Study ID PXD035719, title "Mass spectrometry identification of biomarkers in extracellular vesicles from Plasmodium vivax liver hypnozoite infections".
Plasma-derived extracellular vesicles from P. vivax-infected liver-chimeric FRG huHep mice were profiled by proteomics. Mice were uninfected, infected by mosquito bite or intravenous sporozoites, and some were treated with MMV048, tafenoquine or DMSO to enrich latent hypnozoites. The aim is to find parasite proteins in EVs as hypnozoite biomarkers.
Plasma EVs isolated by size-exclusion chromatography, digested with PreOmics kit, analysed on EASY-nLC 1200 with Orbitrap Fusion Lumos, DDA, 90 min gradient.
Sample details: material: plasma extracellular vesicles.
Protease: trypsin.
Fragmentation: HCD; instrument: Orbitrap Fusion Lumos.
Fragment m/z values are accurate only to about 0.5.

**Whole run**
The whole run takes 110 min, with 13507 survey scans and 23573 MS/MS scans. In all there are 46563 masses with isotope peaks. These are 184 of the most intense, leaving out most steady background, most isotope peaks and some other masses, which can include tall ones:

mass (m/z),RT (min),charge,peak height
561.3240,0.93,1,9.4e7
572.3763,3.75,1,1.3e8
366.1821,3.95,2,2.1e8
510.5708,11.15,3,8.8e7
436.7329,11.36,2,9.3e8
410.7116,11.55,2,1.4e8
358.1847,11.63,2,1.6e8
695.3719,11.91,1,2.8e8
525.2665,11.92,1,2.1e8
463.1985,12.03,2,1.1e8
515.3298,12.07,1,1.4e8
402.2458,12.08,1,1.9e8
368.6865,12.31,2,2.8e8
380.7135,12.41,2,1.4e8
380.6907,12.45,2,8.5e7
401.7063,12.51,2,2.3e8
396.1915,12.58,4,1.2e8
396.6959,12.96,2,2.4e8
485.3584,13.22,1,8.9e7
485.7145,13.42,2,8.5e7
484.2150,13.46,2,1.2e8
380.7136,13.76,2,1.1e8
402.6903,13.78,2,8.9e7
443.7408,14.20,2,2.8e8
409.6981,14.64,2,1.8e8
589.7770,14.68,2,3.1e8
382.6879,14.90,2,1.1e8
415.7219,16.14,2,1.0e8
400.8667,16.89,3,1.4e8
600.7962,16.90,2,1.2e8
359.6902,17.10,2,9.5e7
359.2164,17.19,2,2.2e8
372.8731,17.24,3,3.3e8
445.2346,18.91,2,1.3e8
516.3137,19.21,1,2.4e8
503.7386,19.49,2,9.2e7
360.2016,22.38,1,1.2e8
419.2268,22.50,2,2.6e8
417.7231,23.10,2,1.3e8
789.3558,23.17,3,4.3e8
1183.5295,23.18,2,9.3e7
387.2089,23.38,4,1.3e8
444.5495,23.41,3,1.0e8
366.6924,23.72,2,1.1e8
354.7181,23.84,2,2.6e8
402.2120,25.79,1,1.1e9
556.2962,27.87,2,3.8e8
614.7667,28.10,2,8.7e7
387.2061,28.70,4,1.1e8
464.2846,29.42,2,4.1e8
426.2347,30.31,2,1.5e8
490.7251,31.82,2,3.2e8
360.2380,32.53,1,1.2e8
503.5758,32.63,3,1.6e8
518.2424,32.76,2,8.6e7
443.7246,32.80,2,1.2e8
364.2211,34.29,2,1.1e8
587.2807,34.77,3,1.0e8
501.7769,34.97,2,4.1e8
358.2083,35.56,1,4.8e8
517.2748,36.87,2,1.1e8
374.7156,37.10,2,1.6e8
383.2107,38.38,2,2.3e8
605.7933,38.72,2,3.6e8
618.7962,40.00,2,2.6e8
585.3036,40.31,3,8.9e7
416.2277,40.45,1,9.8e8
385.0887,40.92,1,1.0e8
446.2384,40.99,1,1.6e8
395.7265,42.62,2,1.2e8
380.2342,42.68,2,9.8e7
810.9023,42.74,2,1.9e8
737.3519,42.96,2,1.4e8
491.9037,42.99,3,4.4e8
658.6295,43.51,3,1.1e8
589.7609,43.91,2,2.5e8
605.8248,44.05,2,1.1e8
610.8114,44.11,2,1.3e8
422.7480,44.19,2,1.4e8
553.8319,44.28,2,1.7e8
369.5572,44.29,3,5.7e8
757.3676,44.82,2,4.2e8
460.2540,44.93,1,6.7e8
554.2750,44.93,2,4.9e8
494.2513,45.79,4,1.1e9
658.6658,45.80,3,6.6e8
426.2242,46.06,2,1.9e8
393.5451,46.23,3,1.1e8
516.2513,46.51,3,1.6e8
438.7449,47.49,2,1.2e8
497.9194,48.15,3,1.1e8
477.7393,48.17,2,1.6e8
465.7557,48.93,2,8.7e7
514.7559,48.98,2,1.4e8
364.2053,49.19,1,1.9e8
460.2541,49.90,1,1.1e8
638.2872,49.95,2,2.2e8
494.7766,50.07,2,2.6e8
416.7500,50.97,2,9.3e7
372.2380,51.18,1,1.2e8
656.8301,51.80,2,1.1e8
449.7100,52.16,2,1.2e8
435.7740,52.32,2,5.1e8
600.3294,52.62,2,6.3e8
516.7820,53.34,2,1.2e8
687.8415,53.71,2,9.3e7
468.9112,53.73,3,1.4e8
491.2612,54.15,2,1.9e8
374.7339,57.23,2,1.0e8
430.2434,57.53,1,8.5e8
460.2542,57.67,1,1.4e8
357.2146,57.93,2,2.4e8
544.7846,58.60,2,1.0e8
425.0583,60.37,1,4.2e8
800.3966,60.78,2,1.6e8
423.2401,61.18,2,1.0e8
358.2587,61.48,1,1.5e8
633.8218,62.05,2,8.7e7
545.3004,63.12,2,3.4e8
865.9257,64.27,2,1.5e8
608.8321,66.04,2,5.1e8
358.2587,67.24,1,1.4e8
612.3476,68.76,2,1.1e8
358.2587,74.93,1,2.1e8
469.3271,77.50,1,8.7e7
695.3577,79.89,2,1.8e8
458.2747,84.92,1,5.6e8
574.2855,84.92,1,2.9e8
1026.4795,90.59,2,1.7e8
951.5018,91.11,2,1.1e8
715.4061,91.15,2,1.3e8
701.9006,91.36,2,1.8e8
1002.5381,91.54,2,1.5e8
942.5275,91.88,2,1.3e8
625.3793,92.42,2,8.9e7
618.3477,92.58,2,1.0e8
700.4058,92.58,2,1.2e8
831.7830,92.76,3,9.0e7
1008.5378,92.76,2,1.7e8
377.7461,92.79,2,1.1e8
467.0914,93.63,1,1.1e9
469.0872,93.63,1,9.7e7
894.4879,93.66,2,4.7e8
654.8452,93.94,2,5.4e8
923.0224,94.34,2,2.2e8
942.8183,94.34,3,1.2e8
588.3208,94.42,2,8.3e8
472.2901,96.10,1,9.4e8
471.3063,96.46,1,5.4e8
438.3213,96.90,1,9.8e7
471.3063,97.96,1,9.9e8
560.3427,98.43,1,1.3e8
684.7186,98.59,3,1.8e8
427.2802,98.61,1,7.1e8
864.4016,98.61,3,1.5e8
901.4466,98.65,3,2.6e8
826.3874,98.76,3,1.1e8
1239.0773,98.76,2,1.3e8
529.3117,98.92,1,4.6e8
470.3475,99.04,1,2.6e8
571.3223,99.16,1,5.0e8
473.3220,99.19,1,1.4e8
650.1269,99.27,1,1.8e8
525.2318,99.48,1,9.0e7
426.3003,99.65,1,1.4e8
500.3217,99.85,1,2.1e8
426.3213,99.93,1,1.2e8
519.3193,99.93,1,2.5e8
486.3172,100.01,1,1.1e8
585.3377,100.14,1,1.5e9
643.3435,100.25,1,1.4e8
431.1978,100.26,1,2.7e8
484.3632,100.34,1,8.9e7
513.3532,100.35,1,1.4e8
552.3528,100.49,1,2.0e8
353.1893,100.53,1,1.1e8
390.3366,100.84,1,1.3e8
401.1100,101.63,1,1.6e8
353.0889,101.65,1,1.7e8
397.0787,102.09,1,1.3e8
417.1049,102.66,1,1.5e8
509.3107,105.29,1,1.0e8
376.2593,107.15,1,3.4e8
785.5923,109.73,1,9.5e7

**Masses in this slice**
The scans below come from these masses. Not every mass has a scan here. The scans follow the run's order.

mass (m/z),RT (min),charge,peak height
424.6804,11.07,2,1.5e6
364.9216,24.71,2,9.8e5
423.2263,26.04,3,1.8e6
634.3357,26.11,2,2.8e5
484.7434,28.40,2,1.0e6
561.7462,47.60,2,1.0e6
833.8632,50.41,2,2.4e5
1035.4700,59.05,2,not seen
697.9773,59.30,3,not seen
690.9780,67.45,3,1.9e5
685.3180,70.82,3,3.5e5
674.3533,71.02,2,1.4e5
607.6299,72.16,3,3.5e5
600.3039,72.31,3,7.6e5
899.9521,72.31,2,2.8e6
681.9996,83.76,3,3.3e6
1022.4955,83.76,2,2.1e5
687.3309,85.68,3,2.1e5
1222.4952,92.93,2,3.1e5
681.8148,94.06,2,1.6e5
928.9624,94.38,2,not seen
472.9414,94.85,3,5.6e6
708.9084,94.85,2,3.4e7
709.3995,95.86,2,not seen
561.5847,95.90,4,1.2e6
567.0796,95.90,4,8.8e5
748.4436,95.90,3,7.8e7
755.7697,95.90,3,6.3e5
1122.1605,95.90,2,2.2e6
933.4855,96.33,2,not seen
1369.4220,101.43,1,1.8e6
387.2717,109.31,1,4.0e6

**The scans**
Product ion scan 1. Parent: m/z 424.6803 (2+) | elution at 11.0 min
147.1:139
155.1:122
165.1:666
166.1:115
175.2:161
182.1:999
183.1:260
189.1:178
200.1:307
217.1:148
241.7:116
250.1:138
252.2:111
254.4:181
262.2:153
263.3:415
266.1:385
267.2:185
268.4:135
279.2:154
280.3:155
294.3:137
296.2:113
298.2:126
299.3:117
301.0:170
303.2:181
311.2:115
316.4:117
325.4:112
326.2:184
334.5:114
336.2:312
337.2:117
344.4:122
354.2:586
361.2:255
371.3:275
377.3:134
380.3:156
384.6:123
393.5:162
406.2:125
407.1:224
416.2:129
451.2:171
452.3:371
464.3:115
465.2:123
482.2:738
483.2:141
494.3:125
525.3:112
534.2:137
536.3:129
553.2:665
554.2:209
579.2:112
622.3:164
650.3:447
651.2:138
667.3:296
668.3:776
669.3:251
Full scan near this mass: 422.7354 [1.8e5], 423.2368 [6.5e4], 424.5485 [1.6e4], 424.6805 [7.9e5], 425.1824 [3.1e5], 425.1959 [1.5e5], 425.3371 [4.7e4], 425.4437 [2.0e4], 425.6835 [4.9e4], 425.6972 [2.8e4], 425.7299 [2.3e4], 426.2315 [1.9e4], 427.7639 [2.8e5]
Shortlist: {"SEHQANY": 0.95}
Marked peaks: [(182.1, "y1"), (296.2, "y2"), (217.1, "b2"), (354.2, "b3"), (482.2, "b4"), (553.2, "b5"), (667.3, "b6"), (336.2, "b3-18"), (465.2, "b4-17"), (650.3, "b6-17"), (189.1, "a2"), (326.2, "a3"), (483.2, "b4 iso1"), (554.2, "b5 iso1"), (651.2, "b6-17 iso1")]

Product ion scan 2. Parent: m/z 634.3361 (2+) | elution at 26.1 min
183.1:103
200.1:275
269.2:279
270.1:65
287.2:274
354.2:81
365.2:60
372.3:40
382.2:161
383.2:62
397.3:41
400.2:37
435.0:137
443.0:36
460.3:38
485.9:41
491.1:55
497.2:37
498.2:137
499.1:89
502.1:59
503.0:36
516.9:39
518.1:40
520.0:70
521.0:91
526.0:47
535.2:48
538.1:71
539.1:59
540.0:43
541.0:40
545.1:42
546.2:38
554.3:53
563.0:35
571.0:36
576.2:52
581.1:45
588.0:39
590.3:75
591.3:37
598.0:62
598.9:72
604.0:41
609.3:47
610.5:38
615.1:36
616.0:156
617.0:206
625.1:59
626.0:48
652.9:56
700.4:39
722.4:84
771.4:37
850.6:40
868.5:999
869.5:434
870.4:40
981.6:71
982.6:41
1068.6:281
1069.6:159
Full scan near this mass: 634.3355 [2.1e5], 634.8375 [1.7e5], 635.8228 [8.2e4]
Shortlist: {"AQSLPASDTHLK": 0.99}
Marked peaks: [(397.3, "y3"), (498.2, "y4"), (700.4, "y6"), (771.4, "y7"), (868.5, "y8"), (435.0, "y8^2+"), (981.6, "y9"), (1068.6, "y10"), (598.9, "y11^2+"), (200.1, "b2"), (287.2, "b3"), (400.2, "b4"), (850.6, "y8-18"), (183.1, "b2-17"), (269.2, "b3-18"), (382.2, "b4-18"), (372.3, "a4"), (869.5, "y8 iso1"), (982.6, "y9 iso1"), (1069.6, "y10 iso1")]

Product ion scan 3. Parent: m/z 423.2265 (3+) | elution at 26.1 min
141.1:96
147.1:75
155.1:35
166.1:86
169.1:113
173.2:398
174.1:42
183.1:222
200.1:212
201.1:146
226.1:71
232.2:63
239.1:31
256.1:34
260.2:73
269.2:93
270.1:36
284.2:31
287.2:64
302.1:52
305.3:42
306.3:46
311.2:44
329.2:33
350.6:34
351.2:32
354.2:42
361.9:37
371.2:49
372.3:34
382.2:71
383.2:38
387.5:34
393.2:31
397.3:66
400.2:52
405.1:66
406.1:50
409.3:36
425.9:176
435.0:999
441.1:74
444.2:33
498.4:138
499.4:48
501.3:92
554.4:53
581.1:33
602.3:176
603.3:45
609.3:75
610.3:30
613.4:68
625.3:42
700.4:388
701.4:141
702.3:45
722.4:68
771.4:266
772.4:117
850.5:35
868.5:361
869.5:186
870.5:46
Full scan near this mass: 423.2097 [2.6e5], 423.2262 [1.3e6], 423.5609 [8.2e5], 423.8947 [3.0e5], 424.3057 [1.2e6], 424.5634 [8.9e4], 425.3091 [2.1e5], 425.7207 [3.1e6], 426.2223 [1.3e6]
The same neutral mass as scan 2, at another charge and at about the same time. Recurring here: scan 2's b3, b4, y3, y4, y6, y7, y8 and y8^2+.
Shortlist: {"AQSLPASDTHLK": 0.99}
Marked peaks: [(147.1, "y1"), (260.2, "y2"), (397.3, "y3"), (498.4, "y4"), (613.4, "y5"), (700.4, "y6"), (771.4, "y7"), (868.5, "y8"), (435.0, "y8^2+"), (200.1, "b2"), (287.2, "b3"), (400.2, "b4"), (850.5, "y8-18"), (425.9, "y8-18^2+"), (183.1, "b2-17"), (269.2, "b3-18"), (382.2, "b4-18"), (499.4, "y4 iso1"), (701.4, "y6 iso1"), (772.4, "y7 iso1"), (869.5, "y8 iso1")]

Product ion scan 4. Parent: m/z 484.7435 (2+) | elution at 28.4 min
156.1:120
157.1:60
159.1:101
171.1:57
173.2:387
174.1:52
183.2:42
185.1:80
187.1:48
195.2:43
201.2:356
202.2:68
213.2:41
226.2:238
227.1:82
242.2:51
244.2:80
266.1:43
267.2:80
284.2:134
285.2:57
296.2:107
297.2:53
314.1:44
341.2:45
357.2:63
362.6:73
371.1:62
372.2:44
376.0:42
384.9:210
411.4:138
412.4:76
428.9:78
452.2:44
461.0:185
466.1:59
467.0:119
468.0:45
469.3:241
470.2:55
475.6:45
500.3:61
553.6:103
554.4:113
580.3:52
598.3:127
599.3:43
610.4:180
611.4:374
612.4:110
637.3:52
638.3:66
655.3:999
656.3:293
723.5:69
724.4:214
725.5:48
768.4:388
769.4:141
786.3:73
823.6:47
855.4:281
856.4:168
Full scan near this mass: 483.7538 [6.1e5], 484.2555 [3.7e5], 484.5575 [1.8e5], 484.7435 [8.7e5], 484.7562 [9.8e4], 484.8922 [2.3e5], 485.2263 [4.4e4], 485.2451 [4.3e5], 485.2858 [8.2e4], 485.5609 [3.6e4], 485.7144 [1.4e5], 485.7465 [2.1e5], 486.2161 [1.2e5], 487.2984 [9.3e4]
Shortlist: {"LSIGEGQQH": 0.99}
Marked peaks: [(156.1, "y1"), (284.2, "y2"), (469.3, "y4"), (598.3, "y5"), (655.3, "y6"), (768.4, "y7"), (384.9, "y7^2+"), (855.4, "y8"), (201.2, "b2"), (500.3, "b5"), (266.1, "y2-18"), (267.2, "y2-17"), (452.2, "y4-17"), (580.3, "y5-18"), (637.3, "y6-18"), (638.3, "y6-17"), (183.2, "b2-18"), (296.2, "b3-18"), (173.2, "a2"), (470.2, "y4 iso1"), (599.3, "y5 iso1"), (656.3, "y6 iso1"), (769.4, "y7 iso1"), (856.4, "y8 iso1")]

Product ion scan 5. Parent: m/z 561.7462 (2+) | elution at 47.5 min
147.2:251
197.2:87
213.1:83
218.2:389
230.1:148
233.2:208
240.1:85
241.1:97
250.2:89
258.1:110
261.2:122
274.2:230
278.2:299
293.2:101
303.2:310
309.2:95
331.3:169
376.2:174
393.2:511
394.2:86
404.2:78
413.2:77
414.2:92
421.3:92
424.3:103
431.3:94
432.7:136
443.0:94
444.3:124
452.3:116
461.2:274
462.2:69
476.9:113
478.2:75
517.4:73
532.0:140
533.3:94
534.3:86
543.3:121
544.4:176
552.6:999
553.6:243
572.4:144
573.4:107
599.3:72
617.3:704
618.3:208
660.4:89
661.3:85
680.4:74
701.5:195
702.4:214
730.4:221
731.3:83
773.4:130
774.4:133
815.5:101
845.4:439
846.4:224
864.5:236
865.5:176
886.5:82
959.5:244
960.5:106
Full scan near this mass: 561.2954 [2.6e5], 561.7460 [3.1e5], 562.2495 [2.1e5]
Shortlist: {"YNDLGEQHF": 0.99}
Marked peaks: [(303.2, "y2"), (431.3, "y3"), (617.3, "y5"), (309.2, "y5^2+"), (730.4, "y6"), (845.4, "y7"), (959.5, "y8"), (278.2, "b2"), (393.2, "b3"), (413.2, "y3-18"), (599.3, "y5-18"), (261.2, "b2-17"), (376.2, "b3-17"), (250.2, "a2"), (478.2, "a4"), (414.2, "y3-17 or y7-18^2+"), (552.6, "precursor-18^2+"), (394.2, "b3 iso1"), (618.3, "y5 iso1"), (731.3, "y6 iso1"), (846.4, "y7 iso1"), (960.5, "y8 iso1")]

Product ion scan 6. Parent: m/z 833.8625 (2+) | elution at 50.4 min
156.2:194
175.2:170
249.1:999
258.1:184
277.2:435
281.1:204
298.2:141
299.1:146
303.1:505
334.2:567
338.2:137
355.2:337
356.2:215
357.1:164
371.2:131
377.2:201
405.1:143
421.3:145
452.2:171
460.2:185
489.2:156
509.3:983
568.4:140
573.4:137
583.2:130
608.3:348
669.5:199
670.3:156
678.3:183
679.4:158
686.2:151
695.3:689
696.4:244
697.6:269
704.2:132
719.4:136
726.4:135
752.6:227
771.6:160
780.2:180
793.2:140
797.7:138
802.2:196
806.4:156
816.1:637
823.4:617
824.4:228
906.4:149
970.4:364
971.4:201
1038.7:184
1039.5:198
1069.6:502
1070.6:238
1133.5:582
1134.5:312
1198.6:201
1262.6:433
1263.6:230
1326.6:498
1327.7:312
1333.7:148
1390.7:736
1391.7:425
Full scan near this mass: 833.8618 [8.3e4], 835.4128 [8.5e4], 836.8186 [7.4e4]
Shortlist: {"YLGAEYM[Oxidation]QSVGNM[Dioxidation]R": 0.90}
Marked peaks: [(175.2, "y1"), (338.2, "y2"), (452.2, "y3"), (509.3, "y4"), (608.3, "y5"), (695.3, "y6"), (823.4, "y7"), (970.4, "y8"), (1133.5, "y9"), (1262.6, "y10"), (1333.7, "y11"), (1390.7, "y12"), (752.6, "y13^2+"), (277.2, "b2"), (334.2, "b3"), (405.1, "b4"), (678.3, "y6-17"), (806.4, "y7-17"), (1198.6, "b11-17"), (249.1, "a2"), (696.4, "y6 iso1"), (824.4, "y7 iso1"), (971.4, "y8 iso1"), (1134.5, "y9 iso1"), (1263.6, "y10 iso1"), (1391.7, "y12 iso1")]

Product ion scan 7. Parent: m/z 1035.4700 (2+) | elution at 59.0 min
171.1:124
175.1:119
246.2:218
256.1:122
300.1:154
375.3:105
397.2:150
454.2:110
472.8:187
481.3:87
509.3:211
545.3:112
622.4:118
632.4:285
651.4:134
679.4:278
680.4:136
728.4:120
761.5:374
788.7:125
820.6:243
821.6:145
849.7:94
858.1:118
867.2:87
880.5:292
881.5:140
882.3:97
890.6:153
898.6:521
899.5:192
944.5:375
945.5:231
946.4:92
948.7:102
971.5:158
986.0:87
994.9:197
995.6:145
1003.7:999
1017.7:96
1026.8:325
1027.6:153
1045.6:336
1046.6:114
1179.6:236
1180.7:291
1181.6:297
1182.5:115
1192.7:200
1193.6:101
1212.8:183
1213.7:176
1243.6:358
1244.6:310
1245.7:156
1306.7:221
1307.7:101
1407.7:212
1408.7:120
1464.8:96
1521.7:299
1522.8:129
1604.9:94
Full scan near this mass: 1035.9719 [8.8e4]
Shortlist: {"SSVQM[Oxidation]NTNFFHESGLEAR": 0.99}
Marked peaks: [(375.3, "y3"), (545.3, "y5"), (632.4, "y6"), (761.5, "y7"), (898.6, "y8"), (1045.6, "y9"), (1192.7, "y10"), (1306.7, "y11"), (1407.7, "y12"), (1521.7, "y13"), (880.5, "y8-18"), (175.1, "b2 or y1"), (246.2, "y2 or a3"), (948.7, "y16^2+ or b17^2+"), (1026.8, "precursor-18^2+"), (899.5, "y8 iso1"), (1046.6, "y9 iso1"), (1193.6, "y10 iso1"), (1307.7, "y11 iso1"), (1408.7, "y12 iso1"), (1522.8, "y13 iso1")]

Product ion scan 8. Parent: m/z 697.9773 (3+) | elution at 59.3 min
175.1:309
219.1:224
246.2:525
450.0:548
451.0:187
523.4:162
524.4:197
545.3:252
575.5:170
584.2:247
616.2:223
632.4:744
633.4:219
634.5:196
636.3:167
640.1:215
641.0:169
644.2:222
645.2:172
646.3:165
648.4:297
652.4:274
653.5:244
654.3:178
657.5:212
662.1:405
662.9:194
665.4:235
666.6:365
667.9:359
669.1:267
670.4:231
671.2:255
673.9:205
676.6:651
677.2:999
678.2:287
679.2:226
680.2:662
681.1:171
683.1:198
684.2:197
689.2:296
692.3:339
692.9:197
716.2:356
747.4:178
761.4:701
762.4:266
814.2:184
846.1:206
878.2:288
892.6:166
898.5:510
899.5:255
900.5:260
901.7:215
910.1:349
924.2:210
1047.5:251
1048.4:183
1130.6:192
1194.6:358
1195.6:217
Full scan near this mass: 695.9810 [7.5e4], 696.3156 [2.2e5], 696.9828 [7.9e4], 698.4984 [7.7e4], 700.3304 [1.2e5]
Shortlist: no confident match

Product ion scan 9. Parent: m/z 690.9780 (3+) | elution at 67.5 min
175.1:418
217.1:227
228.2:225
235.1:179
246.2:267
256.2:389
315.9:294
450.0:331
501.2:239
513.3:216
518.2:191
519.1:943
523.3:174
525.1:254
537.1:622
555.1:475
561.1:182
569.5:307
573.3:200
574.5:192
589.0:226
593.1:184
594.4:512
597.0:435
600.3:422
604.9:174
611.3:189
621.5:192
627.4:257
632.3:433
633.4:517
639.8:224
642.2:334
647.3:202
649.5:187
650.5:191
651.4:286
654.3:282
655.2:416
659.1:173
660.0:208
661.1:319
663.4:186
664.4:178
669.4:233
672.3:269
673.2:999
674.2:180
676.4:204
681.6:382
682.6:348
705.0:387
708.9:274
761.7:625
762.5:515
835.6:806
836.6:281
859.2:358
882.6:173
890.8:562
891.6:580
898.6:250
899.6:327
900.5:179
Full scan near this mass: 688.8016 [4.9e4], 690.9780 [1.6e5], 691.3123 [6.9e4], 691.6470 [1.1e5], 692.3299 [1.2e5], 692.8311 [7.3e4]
Shortlist: {"SSVQM[Oxidation]NTN[Deamidated]FFHESGLEAR": 0.85}
Marked peaks: [(246.2, "y2"), (632.3, "y6"), (898.6, "y8"), (450.0, "y8^2+"), (523.3, "y9^2+"), (597.0, "y10^2+"), (654.3, "y11^2+"), (705.0, "y12^2+"), (835.6, "y14^2+"), (899.6, "y15^2+"), (600.3, "y15^3+"), (633.4, "y16^3+"), (663.4, "b6"), (228.2, "y2-18"), (175.1, "y1 or b2"), (761.7, "y13^2+ or y7")]

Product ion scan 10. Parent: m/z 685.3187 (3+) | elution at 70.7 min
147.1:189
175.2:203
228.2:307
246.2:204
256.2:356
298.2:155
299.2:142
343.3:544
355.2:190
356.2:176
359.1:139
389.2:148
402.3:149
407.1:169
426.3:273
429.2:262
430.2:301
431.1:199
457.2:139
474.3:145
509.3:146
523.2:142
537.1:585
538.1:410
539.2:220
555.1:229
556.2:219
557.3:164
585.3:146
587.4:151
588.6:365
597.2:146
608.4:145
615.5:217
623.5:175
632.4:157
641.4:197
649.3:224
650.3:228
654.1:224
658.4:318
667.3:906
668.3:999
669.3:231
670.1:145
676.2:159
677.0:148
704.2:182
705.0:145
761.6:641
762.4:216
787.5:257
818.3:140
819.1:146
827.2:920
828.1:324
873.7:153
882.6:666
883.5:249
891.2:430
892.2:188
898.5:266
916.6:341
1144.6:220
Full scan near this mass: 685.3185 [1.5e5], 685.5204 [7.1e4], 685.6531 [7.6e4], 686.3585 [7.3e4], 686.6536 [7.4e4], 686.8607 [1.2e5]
Compared with scan 9, the neutral mass is about 16.98 Da lighter. Recurring here: scan 9's y2, y6, y8, y9^2+, y10^2+ and y11^2+. Shifted by that mass, divided by the ion's charge: that scan's y14^2+ to 827.2, y15^2+ to 891.2.
Shortlist: {"SSVQMNTNFFHESGLEAR": 0.99}
Marked peaks: [(246.2, "y2"), (632.4, "y6"), (898.5, "y8"), (523.2, "y9^2+"), (597.2, "y10^2+"), (654.1, "y11^2+"), (704.2, "y12^2+"), (827.2, "y14^2+"), (891.2, "y15^2+"), (402.3, "b4"), (228.2, "y2-18"), (256.2, "b3-18"), (147.1, "a2"), (175.2, "y1 or b2"), (761.6, "y13^2+ or y7")]

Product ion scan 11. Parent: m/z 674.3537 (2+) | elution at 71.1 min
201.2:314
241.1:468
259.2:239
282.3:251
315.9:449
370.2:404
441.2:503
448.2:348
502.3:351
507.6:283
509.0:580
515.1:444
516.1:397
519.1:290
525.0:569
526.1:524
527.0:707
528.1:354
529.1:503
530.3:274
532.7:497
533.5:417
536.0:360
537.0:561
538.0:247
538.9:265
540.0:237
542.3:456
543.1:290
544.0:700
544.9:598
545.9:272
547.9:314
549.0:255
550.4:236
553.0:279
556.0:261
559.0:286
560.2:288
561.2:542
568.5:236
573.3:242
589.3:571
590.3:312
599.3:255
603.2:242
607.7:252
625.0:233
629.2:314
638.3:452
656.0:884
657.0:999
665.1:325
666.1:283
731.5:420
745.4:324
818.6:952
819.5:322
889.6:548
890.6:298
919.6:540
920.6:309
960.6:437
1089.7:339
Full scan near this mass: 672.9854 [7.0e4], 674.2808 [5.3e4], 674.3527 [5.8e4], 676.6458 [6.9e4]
Shortlist: {"EEEAASGLLTSLK": 0.99}
Marked peaks: [(448.2, "y4"), (561.2, "y5"), (731.5, "y7"), (818.6, "y8"), (889.6, "y9"), (960.6, "y10"), (1089.7, "y11"), (259.2, "b2"), (241.1, "b2-18"), (599.3, "b6-18"), (819.5, "y8 iso1"), (890.6, "y9 iso1")]

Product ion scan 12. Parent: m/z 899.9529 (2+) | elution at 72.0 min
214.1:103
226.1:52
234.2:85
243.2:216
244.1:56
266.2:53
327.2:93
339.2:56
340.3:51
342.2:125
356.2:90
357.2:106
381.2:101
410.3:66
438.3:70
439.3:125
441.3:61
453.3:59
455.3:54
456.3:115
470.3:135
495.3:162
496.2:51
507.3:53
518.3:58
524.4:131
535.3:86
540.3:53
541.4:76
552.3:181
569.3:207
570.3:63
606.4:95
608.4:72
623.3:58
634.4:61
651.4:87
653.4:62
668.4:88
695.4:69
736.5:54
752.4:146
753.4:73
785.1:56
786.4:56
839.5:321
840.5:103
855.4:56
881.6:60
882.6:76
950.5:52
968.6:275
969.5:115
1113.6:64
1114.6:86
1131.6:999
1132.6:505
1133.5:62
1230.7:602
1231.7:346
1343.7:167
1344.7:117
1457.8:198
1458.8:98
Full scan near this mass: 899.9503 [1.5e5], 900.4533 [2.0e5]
Shortlist: {"VNQNLVYESGSLNFSK": 0.99}
Marked peaks: [(234.2, "y2"), (381.2, "y3"), (495.3, "y4"), (608.4, "y5"), (695.4, "y6"), (752.4, "y7"), (839.5, "y8"), (968.6, "y9"), (1131.6, "y10"), (1230.7, "y11"), (1343.7, "y12"), (1457.8, "y13"), (214.1, "b2"), (342.2, "b3"), (456.3, "b4"), (569.3, "b5"), (668.4, "b6"), (950.5, "y9-18"), (1113.6, "y10-18"), (1114.6, "y10-17"), (438.3, "b4-18"), (439.3, "b4-17"), (552.3, "b5-17"), (651.4, "b6-17"), (541.4, "a5"), (496.2, "y4 iso1"), (570.3, "b5 iso1"), (753.4, "y7 iso1"), (840.5, "y8 iso1"), (969.5, "y9 iso1"), (1132.6, "y10 iso1"), (1231.7, "y11 iso1"), (1344.7, "y12 iso1"), (1458.8, "y13 iso1")]

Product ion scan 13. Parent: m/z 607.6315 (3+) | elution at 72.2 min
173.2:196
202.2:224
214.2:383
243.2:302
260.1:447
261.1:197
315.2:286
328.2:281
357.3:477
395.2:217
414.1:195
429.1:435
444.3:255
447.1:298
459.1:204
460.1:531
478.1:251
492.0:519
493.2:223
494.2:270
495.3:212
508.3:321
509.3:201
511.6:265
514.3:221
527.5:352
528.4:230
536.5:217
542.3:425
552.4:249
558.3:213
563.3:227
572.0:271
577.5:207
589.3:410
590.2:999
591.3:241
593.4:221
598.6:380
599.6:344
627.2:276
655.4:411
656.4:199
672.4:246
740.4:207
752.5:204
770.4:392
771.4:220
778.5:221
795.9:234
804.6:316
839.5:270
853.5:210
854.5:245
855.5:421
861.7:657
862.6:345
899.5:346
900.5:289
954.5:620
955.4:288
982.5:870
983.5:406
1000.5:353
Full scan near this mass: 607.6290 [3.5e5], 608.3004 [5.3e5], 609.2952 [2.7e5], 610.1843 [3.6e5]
Against scan 12, the neutral mass is about 21.98 Da heavier. Shared peaks include that scan's b2, y7 and y8.
Shortlist: {"VNQNLVYESGSLNFSK with a sodium ion in place of a proton (+21.982 Da); the site is not settled": 0.90}
Marked peaks: [(752.5, "y7"), (839.5, "y8"), (577.5, "y10^2+"), (627.2, "y11^2+"), (740.4, "y13^2+"), (804.6, "y14^2+"), (861.7, "y15^2+"), (214.2, "b2"), (982.5, "b8"), (492.0, "b8^2+"), (478.1, "y4-17"), (983.5, "b8 iso1")]

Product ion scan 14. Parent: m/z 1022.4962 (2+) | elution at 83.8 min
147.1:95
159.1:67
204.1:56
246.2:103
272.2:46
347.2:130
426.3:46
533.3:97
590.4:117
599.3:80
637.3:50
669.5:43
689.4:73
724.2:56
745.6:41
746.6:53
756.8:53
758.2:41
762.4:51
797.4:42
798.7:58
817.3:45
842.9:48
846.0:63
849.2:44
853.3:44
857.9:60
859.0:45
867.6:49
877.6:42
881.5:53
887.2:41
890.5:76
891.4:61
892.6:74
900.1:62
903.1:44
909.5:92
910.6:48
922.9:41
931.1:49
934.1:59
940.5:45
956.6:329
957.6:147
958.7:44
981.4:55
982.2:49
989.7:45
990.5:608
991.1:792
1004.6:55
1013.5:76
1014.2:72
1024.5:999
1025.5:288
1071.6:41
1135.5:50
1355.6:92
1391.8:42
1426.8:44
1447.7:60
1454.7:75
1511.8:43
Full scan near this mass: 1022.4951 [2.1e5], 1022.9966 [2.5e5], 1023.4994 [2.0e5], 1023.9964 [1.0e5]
Shortlist: {"ALREEYFDPSM[Oxidation]VGWTVK": 0.99}
Marked peaks: [(147.1, "y1"), (246.2, "y2"), (347.2, "y3"), (533.3, "y4"), (590.4, "y5"), (689.4, "y6"), (1135.5, "y10"), (599.3, "b5"), (762.4, "b6"), (909.5, "b7"), (1024.5, "b8"), (1355.6, "b11"), (1454.7, "b12"), (1511.8, "b13"), (881.5, "a7"), (1426.8, "a12"), (1013.5, "precursor-18^2+"), (159.1, "immonium W"), (910.6, "b7 iso1"), (1025.5, "b8 iso1")]

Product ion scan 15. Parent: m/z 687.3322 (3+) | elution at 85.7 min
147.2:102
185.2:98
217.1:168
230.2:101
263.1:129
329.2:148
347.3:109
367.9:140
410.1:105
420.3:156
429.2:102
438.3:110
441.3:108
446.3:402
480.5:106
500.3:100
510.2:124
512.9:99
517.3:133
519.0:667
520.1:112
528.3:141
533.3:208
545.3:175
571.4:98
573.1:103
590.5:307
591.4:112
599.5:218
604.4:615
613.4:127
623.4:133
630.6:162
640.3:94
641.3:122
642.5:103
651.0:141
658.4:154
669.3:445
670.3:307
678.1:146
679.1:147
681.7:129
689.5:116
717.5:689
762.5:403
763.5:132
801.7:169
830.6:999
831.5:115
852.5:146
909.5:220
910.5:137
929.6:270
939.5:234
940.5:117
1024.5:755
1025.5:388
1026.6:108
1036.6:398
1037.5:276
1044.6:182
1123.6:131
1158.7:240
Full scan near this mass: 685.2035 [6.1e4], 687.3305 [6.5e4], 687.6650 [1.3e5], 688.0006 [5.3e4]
Compared with scan 14, this peptide measures about 16.00 Da heavier. Recurring here: scan 14's b6, b7, b8, y1, y3, y4, y5 and y6.
Shortlist: {"ALREEYFDPSM[Dioxidation]VGWTVK": 0.85}
Marked peaks: [(147.2, "y1"), (347.3, "y3"), (533.3, "y4"), (590.5, "y5"), (689.5, "y6"), (852.5, "y7"), (939.5, "y8"), (1036.6, "y9"), (519.0, "y9^2+"), (185.2, "b2"), (599.5, "b5"), (762.5, "b6"), (909.5, "b7"), (1024.5, "b8"), (512.9, "b8^2+"), (329.2, "y3-18"), (929.6, "y15-18^2+"), (571.4, "a5"), (681.7, "precursor-18^3+"), (591.4, "y5 iso1"), (763.5, "b6 iso1"), (910.5, "b7 iso1"), (940.5, "y8 iso1"), (1025.5, "b8 iso1"), (1037.5, "y9 iso1")]

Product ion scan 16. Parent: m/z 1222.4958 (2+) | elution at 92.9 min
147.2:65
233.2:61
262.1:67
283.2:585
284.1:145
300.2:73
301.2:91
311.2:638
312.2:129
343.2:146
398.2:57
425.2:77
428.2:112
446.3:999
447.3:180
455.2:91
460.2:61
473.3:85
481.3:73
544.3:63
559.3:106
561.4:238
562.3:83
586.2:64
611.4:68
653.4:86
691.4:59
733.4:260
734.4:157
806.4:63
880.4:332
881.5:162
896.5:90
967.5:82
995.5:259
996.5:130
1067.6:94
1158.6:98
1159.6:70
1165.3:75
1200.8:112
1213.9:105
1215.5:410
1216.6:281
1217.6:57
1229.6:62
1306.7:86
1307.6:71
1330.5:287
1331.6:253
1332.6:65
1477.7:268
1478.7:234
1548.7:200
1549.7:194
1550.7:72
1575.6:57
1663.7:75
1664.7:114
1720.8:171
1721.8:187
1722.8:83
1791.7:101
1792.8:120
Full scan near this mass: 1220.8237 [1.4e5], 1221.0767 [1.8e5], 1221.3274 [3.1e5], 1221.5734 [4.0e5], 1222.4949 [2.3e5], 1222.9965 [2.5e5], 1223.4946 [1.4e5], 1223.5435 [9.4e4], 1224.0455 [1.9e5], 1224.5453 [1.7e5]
Shortlist: {"YFIGGDAGDAFDGYDFGDDPSDK": 0.99}
Marked peaks: [(147.2, "y1"), (262.1, "y2"), (446.3, "y4"), (561.4, "y5"), (733.4, "y7"), (880.4, "y8"), (995.5, "y9"), (1158.6, "y10"), (1215.5, "y11"), (1330.5, "y12"), (1477.7, "y13"), (1548.7, "y14"), (1663.7, "y15"), (1720.8, "y16"), (1791.7, "y17"), (1067.6, "y21^2+"), (311.2, "b2"), (481.3, "b4"), (653.4, "b6"), (896.5, "b9"), (967.5, "b10"), (1229.6, "b12"), (428.2, "y4-18"), (544.3, "y5-17"), (283.2, "a2"), (1213.9, "precursor-18^2+"), (447.3, "y4 iso1"), (562.3, "y5 iso1"), (734.4, "y7 iso1"), (881.5, "y8 iso1"), (996.5, "y9 iso1"), (1159.6, "y10 iso1"), (1216.6, "y11 iso1"), (1331.6, "y12 iso1"), (1478.7, "y13 iso1"), (1549.7, "y14 iso1"), (1721.8, "y16 iso1"), (1792.8, "y17 iso1")]

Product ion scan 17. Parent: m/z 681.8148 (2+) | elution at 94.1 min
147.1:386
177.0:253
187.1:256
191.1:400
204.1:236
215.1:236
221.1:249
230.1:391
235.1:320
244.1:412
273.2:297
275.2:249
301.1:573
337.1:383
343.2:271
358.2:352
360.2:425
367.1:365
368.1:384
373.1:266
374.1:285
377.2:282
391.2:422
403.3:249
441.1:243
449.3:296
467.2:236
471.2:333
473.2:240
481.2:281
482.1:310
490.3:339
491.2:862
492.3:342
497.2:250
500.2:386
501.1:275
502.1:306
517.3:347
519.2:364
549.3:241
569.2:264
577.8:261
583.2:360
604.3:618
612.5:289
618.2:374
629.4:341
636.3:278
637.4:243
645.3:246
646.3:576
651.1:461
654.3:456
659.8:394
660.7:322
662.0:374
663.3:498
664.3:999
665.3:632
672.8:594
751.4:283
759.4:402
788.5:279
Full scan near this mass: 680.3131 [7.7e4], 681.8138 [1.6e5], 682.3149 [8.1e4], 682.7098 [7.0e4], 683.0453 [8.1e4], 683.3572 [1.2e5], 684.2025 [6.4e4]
Shortlist: {"LTYAYFIGGDAGD": 0.99}
Marked peaks: [(191.1, "y2"), (377.2, "y4"), (491.2, "y6"), (604.3, "y7"), (751.4, "y8"), (215.1, "b2"), (449.3, "b4"), (612.5, "b5"), (759.4, "b6"), (473.2, "y6-18"), (187.1, "a2"), (672.8, "precursor-18^2+"), (492.3, "y6 iso1")]

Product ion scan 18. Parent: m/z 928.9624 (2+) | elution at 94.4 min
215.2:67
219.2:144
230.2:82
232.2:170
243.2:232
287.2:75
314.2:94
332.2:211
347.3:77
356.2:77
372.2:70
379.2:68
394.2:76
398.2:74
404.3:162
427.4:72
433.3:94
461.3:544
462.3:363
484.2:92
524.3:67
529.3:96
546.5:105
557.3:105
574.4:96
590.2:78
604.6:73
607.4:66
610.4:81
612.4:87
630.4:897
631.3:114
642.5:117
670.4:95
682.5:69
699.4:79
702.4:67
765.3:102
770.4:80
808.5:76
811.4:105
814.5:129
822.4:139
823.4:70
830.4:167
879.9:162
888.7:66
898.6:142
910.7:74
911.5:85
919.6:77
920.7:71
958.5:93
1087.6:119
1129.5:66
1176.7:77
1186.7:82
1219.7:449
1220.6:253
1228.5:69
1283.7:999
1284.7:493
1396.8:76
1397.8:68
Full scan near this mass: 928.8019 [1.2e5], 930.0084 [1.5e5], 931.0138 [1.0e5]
Shortlist: {"FALEIPVEFSM[Dioxidation]VPM[Oxidation]AK": 0.85}
Marked peaks: [(811.4, "y7"), (958.5, "y8"), (1087.6, "y9"), (1186.7, "y10"), (1283.7, "y11"), (642.5, "y11^2+"), (1396.8, "y12"), (219.2, "b2"), (332.2, "b3"), (461.3, "b4"), (574.4, "b5"), (770.4, "b7"), (347.3, "y3-18"), (314.2, "b3-18"), (433.3, "a4"), (546.5, "a5"), (1284.7, "y11 iso1"), (1397.8, "y12 iso1")]

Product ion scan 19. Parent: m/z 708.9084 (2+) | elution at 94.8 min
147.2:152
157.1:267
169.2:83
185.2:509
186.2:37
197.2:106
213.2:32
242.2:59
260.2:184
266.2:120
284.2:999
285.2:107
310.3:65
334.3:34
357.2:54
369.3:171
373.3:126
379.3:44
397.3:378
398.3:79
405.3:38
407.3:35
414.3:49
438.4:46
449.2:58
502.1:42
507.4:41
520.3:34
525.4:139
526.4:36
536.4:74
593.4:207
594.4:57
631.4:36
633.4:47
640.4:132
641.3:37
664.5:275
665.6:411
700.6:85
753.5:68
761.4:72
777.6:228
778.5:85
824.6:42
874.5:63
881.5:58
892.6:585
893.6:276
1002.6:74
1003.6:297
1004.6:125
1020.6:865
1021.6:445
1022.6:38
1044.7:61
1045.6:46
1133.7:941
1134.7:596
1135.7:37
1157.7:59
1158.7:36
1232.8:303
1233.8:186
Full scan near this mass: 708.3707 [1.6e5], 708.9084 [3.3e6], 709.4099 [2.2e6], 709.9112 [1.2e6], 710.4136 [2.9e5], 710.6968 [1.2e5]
Shortlist: {"SPVLQDIAGYLLK": 0.99}
Marked peaks: [(147.2, "y1"), (260.2, "y2"), (373.3, "y3"), (536.4, "y4"), (593.4, "y5"), (664.5, "y6"), (777.6, "y7"), (892.6, "y8"), (1020.6, "y9"), (1133.7, "y10"), (1232.8, "y11"), (665.6, "y12^2+"), (185.2, "b2"), (284.2, "b3"), (397.3, "b4"), (525.4, "b5"), (640.4, "b6"), (753.5, "b7"), (824.6, "b8"), (881.5, "b9"), (1044.7, "b10"), (1157.7, "b11"), (242.2, "y2-18"), (874.5, "y8-18"), (1002.6, "y9-18"), (1003.6, "y9-17"), (266.2, "b3-18"), (379.3, "b4-18"), (507.4, "b5-18"), (157.1, "a2"), (369.3, "a4"), (398.3, "b4 iso1"), (526.4, "b5 iso1"), (594.4, "y5 iso1"), (641.3, "b6 iso1"), (778.5, "y7 iso1"), (893.6, "y8 iso1"), (1004.6, "y9-17 iso1"), (1021.6, "y9 iso1"), (1045.6, "b10 iso1"), (1134.7, "y10 iso1"), (1158.7, "b11 iso1"), (1233.8, "y11 iso1")]

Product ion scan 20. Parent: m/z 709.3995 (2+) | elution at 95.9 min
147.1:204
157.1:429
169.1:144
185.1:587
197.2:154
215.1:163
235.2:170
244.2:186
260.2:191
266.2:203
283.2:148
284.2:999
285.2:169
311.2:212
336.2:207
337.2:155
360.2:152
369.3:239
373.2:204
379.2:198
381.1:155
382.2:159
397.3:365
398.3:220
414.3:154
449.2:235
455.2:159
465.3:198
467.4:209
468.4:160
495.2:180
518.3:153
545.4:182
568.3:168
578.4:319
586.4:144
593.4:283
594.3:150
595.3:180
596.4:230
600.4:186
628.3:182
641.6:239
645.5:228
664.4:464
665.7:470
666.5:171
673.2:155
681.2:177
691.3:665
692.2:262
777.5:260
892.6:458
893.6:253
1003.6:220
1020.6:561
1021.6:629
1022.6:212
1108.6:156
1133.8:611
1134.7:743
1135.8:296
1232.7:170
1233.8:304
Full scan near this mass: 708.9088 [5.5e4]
Relative to scan 19, the neutral mass is about 0.98 Da heavier. Shared peaks include that scan's b4, y1, y2, y3, y5, y6, y7 and y8.
Shortlist: {"SPVLQ[Deamidated]DIAGYLLK": 0.98}
Marked peaks: [(147.1, "y1"), (260.2, "y2"), (373.2, "y3"), (593.4, "y5"), (664.4, "y6"), (777.5, "y7"), (892.6, "y8"), (1021.6, "y9"), (1134.7, "y10"), (1233.8, "y11"), (185.1, "b2"), (284.2, "b3"), (397.3, "b4"), (518.3, "y4-18"), (266.2, "b3-18"), (379.2, "b4-18"), (157.1, "a2"), (369.3, "a4"), (893.6, "y8 iso1"), (1022.6, "y9 iso1"), (1135.8, "y10 iso1")]

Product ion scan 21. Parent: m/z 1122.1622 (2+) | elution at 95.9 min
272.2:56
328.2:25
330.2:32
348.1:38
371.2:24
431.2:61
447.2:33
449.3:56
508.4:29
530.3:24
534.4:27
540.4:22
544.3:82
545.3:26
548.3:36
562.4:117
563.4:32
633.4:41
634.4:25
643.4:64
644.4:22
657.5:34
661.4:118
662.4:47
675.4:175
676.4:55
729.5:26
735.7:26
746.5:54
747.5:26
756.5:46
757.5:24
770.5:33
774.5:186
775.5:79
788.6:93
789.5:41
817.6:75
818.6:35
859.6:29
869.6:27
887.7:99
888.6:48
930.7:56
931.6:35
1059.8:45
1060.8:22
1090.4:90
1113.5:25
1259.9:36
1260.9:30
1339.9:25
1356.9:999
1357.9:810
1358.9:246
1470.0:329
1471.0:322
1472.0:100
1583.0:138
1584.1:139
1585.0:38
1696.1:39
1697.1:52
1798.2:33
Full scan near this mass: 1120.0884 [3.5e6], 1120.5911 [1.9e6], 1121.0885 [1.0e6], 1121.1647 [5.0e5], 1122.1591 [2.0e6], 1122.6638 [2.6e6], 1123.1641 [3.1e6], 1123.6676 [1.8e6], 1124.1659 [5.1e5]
Shortlist: {"VPSYTLILPSLELPVLHVPR": 0.99}
Marked peaks: [(272.2, "y2"), (371.2, "y3"), (508.4, "y4"), (817.6, "y7"), (930.7, "y8"), (1059.8, "y9"), (1259.9, "y11"), (1356.9, "y12"), (1470.0, "y13"), (735.7, "y13^2+"), (1583.0, "y14"), (1696.1, "y15"), (447.2, "b4"), (548.3, "b5"), (661.4, "b6"), (774.5, "b7"), (887.7, "b8"), (1339.9, "y12-17"), (530.3, "b5-18"), (643.4, "b6-18"), (756.5, "b7-18"), (869.6, "b8-18"), (633.4, "a6"), (746.5, "a7"), (859.6, "a8"), (662.4, "b6 iso1"), (775.5, "b7 iso1"), (818.6, "y7 iso1"), (888.6, "b8 iso1"), (931.6, "y8 iso1"), (1060.8, "y9 iso1"), (1260.9, "y11 iso1"), (1357.9, "y12 iso1"), (1471.0, "y13 iso1"), (1584.1, "y14 iso1")]

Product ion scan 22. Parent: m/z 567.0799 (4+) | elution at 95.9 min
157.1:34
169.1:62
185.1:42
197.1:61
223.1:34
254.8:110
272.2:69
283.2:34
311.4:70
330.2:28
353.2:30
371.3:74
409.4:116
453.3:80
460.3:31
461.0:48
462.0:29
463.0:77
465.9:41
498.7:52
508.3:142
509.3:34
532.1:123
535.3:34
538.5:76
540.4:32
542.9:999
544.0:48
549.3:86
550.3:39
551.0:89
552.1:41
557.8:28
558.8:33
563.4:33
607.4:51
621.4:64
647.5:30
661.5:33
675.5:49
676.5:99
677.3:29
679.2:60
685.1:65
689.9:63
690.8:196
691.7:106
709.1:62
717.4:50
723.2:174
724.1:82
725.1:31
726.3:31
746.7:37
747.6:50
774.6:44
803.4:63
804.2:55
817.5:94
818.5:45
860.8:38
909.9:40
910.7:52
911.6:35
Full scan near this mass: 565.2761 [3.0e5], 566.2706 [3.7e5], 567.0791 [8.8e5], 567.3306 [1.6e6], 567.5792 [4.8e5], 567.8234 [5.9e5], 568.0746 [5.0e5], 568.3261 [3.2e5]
Compared with scan 21, this peptide measures about 21.98 Da heavier. Recurring here: scan 21's b7, y2, y3, y4 and y7.
Shortlist: {"VPSYTLILPSLELPVLHVPR, carrying a sodium ion in place of a proton (+21.982 Da) at an undetermined site": 0.90}
Marked peaks: [(272.2, "y2"), (371.3, "y3"), (508.3, "y4"), (254.8, "y4^2+"), (621.4, "y5"), (817.5, "y7"), (409.4, "y7^2+"), (689.9, "y12^2+"), (690.8, "y18^3+"), (197.1, "b2"), (774.6, "b7"), (157.1, "y1-18"), (169.1, "a2"), (509.3, "y4 iso1"), (818.5, "y7 iso1")]

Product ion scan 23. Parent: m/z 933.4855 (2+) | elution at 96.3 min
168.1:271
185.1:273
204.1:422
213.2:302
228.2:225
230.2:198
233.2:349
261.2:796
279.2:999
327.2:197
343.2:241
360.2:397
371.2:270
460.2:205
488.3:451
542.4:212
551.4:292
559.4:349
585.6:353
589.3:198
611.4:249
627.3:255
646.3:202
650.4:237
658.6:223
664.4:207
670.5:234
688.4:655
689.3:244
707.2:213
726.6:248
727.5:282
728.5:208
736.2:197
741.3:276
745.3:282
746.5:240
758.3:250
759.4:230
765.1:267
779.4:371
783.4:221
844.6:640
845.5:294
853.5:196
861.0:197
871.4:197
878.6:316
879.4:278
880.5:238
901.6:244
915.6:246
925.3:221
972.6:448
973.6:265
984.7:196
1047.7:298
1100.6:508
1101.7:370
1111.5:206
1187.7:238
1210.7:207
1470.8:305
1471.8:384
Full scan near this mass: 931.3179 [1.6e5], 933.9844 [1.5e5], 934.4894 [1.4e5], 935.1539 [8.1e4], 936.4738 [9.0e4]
Shortlist: {"FLVQAEGVQQSEATVLF": 0.99}
Marked peaks: [(279.2, "y2"), (261.2, "b2"), (360.2, "b3"), (488.3, "b4"), (559.4, "b5"), (688.4, "b6"), (745.3, "b7"), (844.6, "b8"), (972.6, "b9"), (1100.6, "b10"), (1187.7, "b11"), (542.4, "b5-17"), (670.5, "b6-18"), (727.5, "b7-18"), (1470.8, "b14-18"), (1471.8, "b14-17"), (233.2, "a2"), (689.3, "b6 iso1"), (845.5, "b8 iso1"), (973.6, "b9 iso1"), (1101.7, "b10 iso1")]

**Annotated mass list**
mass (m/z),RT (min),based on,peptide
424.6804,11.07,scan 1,SEHQANY
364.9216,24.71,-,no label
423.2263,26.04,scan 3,AQSLPASDTHLK
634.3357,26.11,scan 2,AQSLPASDTHLK
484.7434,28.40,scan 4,LSIGEGQQH
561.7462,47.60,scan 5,YNDLGEQHF
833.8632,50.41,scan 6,YLGAEYM[Oxidation]QSVGNM[Dioxidation]R
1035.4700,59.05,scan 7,SSVQM[Oxidation]NTNFFHESGLEAR
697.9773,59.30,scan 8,no label
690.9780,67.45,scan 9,SSVQM[Oxidation]NTN[Deamidated]FFHESGLEAR
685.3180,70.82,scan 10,SSVQMNTNFFHESGLEAR
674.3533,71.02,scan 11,EEEAASGLLTSLK
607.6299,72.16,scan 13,VNQNLVYESGSLNFSK with a sodium ion in place of a proton (+21.982 Da); the site is not settled
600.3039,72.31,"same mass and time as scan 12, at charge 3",VNQNLVYESGSLNFSK
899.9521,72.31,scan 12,VNQNLVYESGSLNFSK
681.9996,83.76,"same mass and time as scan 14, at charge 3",ALREEYFDPSM[Oxidation]VGWTVK
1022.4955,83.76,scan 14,ALREEYFDPSM[Oxidation]VGWTVK
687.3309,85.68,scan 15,ALREEYFDPSM[Dioxidation]VGWTVK
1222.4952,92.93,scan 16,YFIGGDAGDAFDGYDFGDDPSDK
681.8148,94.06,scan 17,LTYAYFIGGDAGD
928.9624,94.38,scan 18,FALEIPVEFSM[Dioxidation]VPM[Oxidation]AK
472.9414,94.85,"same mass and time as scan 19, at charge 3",SPVLQDIAGYLLK
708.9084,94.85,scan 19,SPVLQDIAGYLLK
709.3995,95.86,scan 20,SPVLQ[Deamidated]DIAGYLLK
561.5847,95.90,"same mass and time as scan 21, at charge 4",VPSYTLILPSLELPVLHVPR
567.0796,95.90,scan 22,"VPSYTLILPSLELPVLHVPR plus a sodium ion in place of a proton (+21.982 Da), site not determined"
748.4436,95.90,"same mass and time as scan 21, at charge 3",VPSYTLILPSLELPVLHVPR
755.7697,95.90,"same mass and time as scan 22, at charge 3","VPSYTLILPSLELPVLHVPR, carrying a sodium ion in place of a proton (+21.982 Da) at an undetermined site"
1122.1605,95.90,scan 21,VPSYTLILPSLELPVLHVPR
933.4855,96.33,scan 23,FLVQAEGVQQSEATVLF
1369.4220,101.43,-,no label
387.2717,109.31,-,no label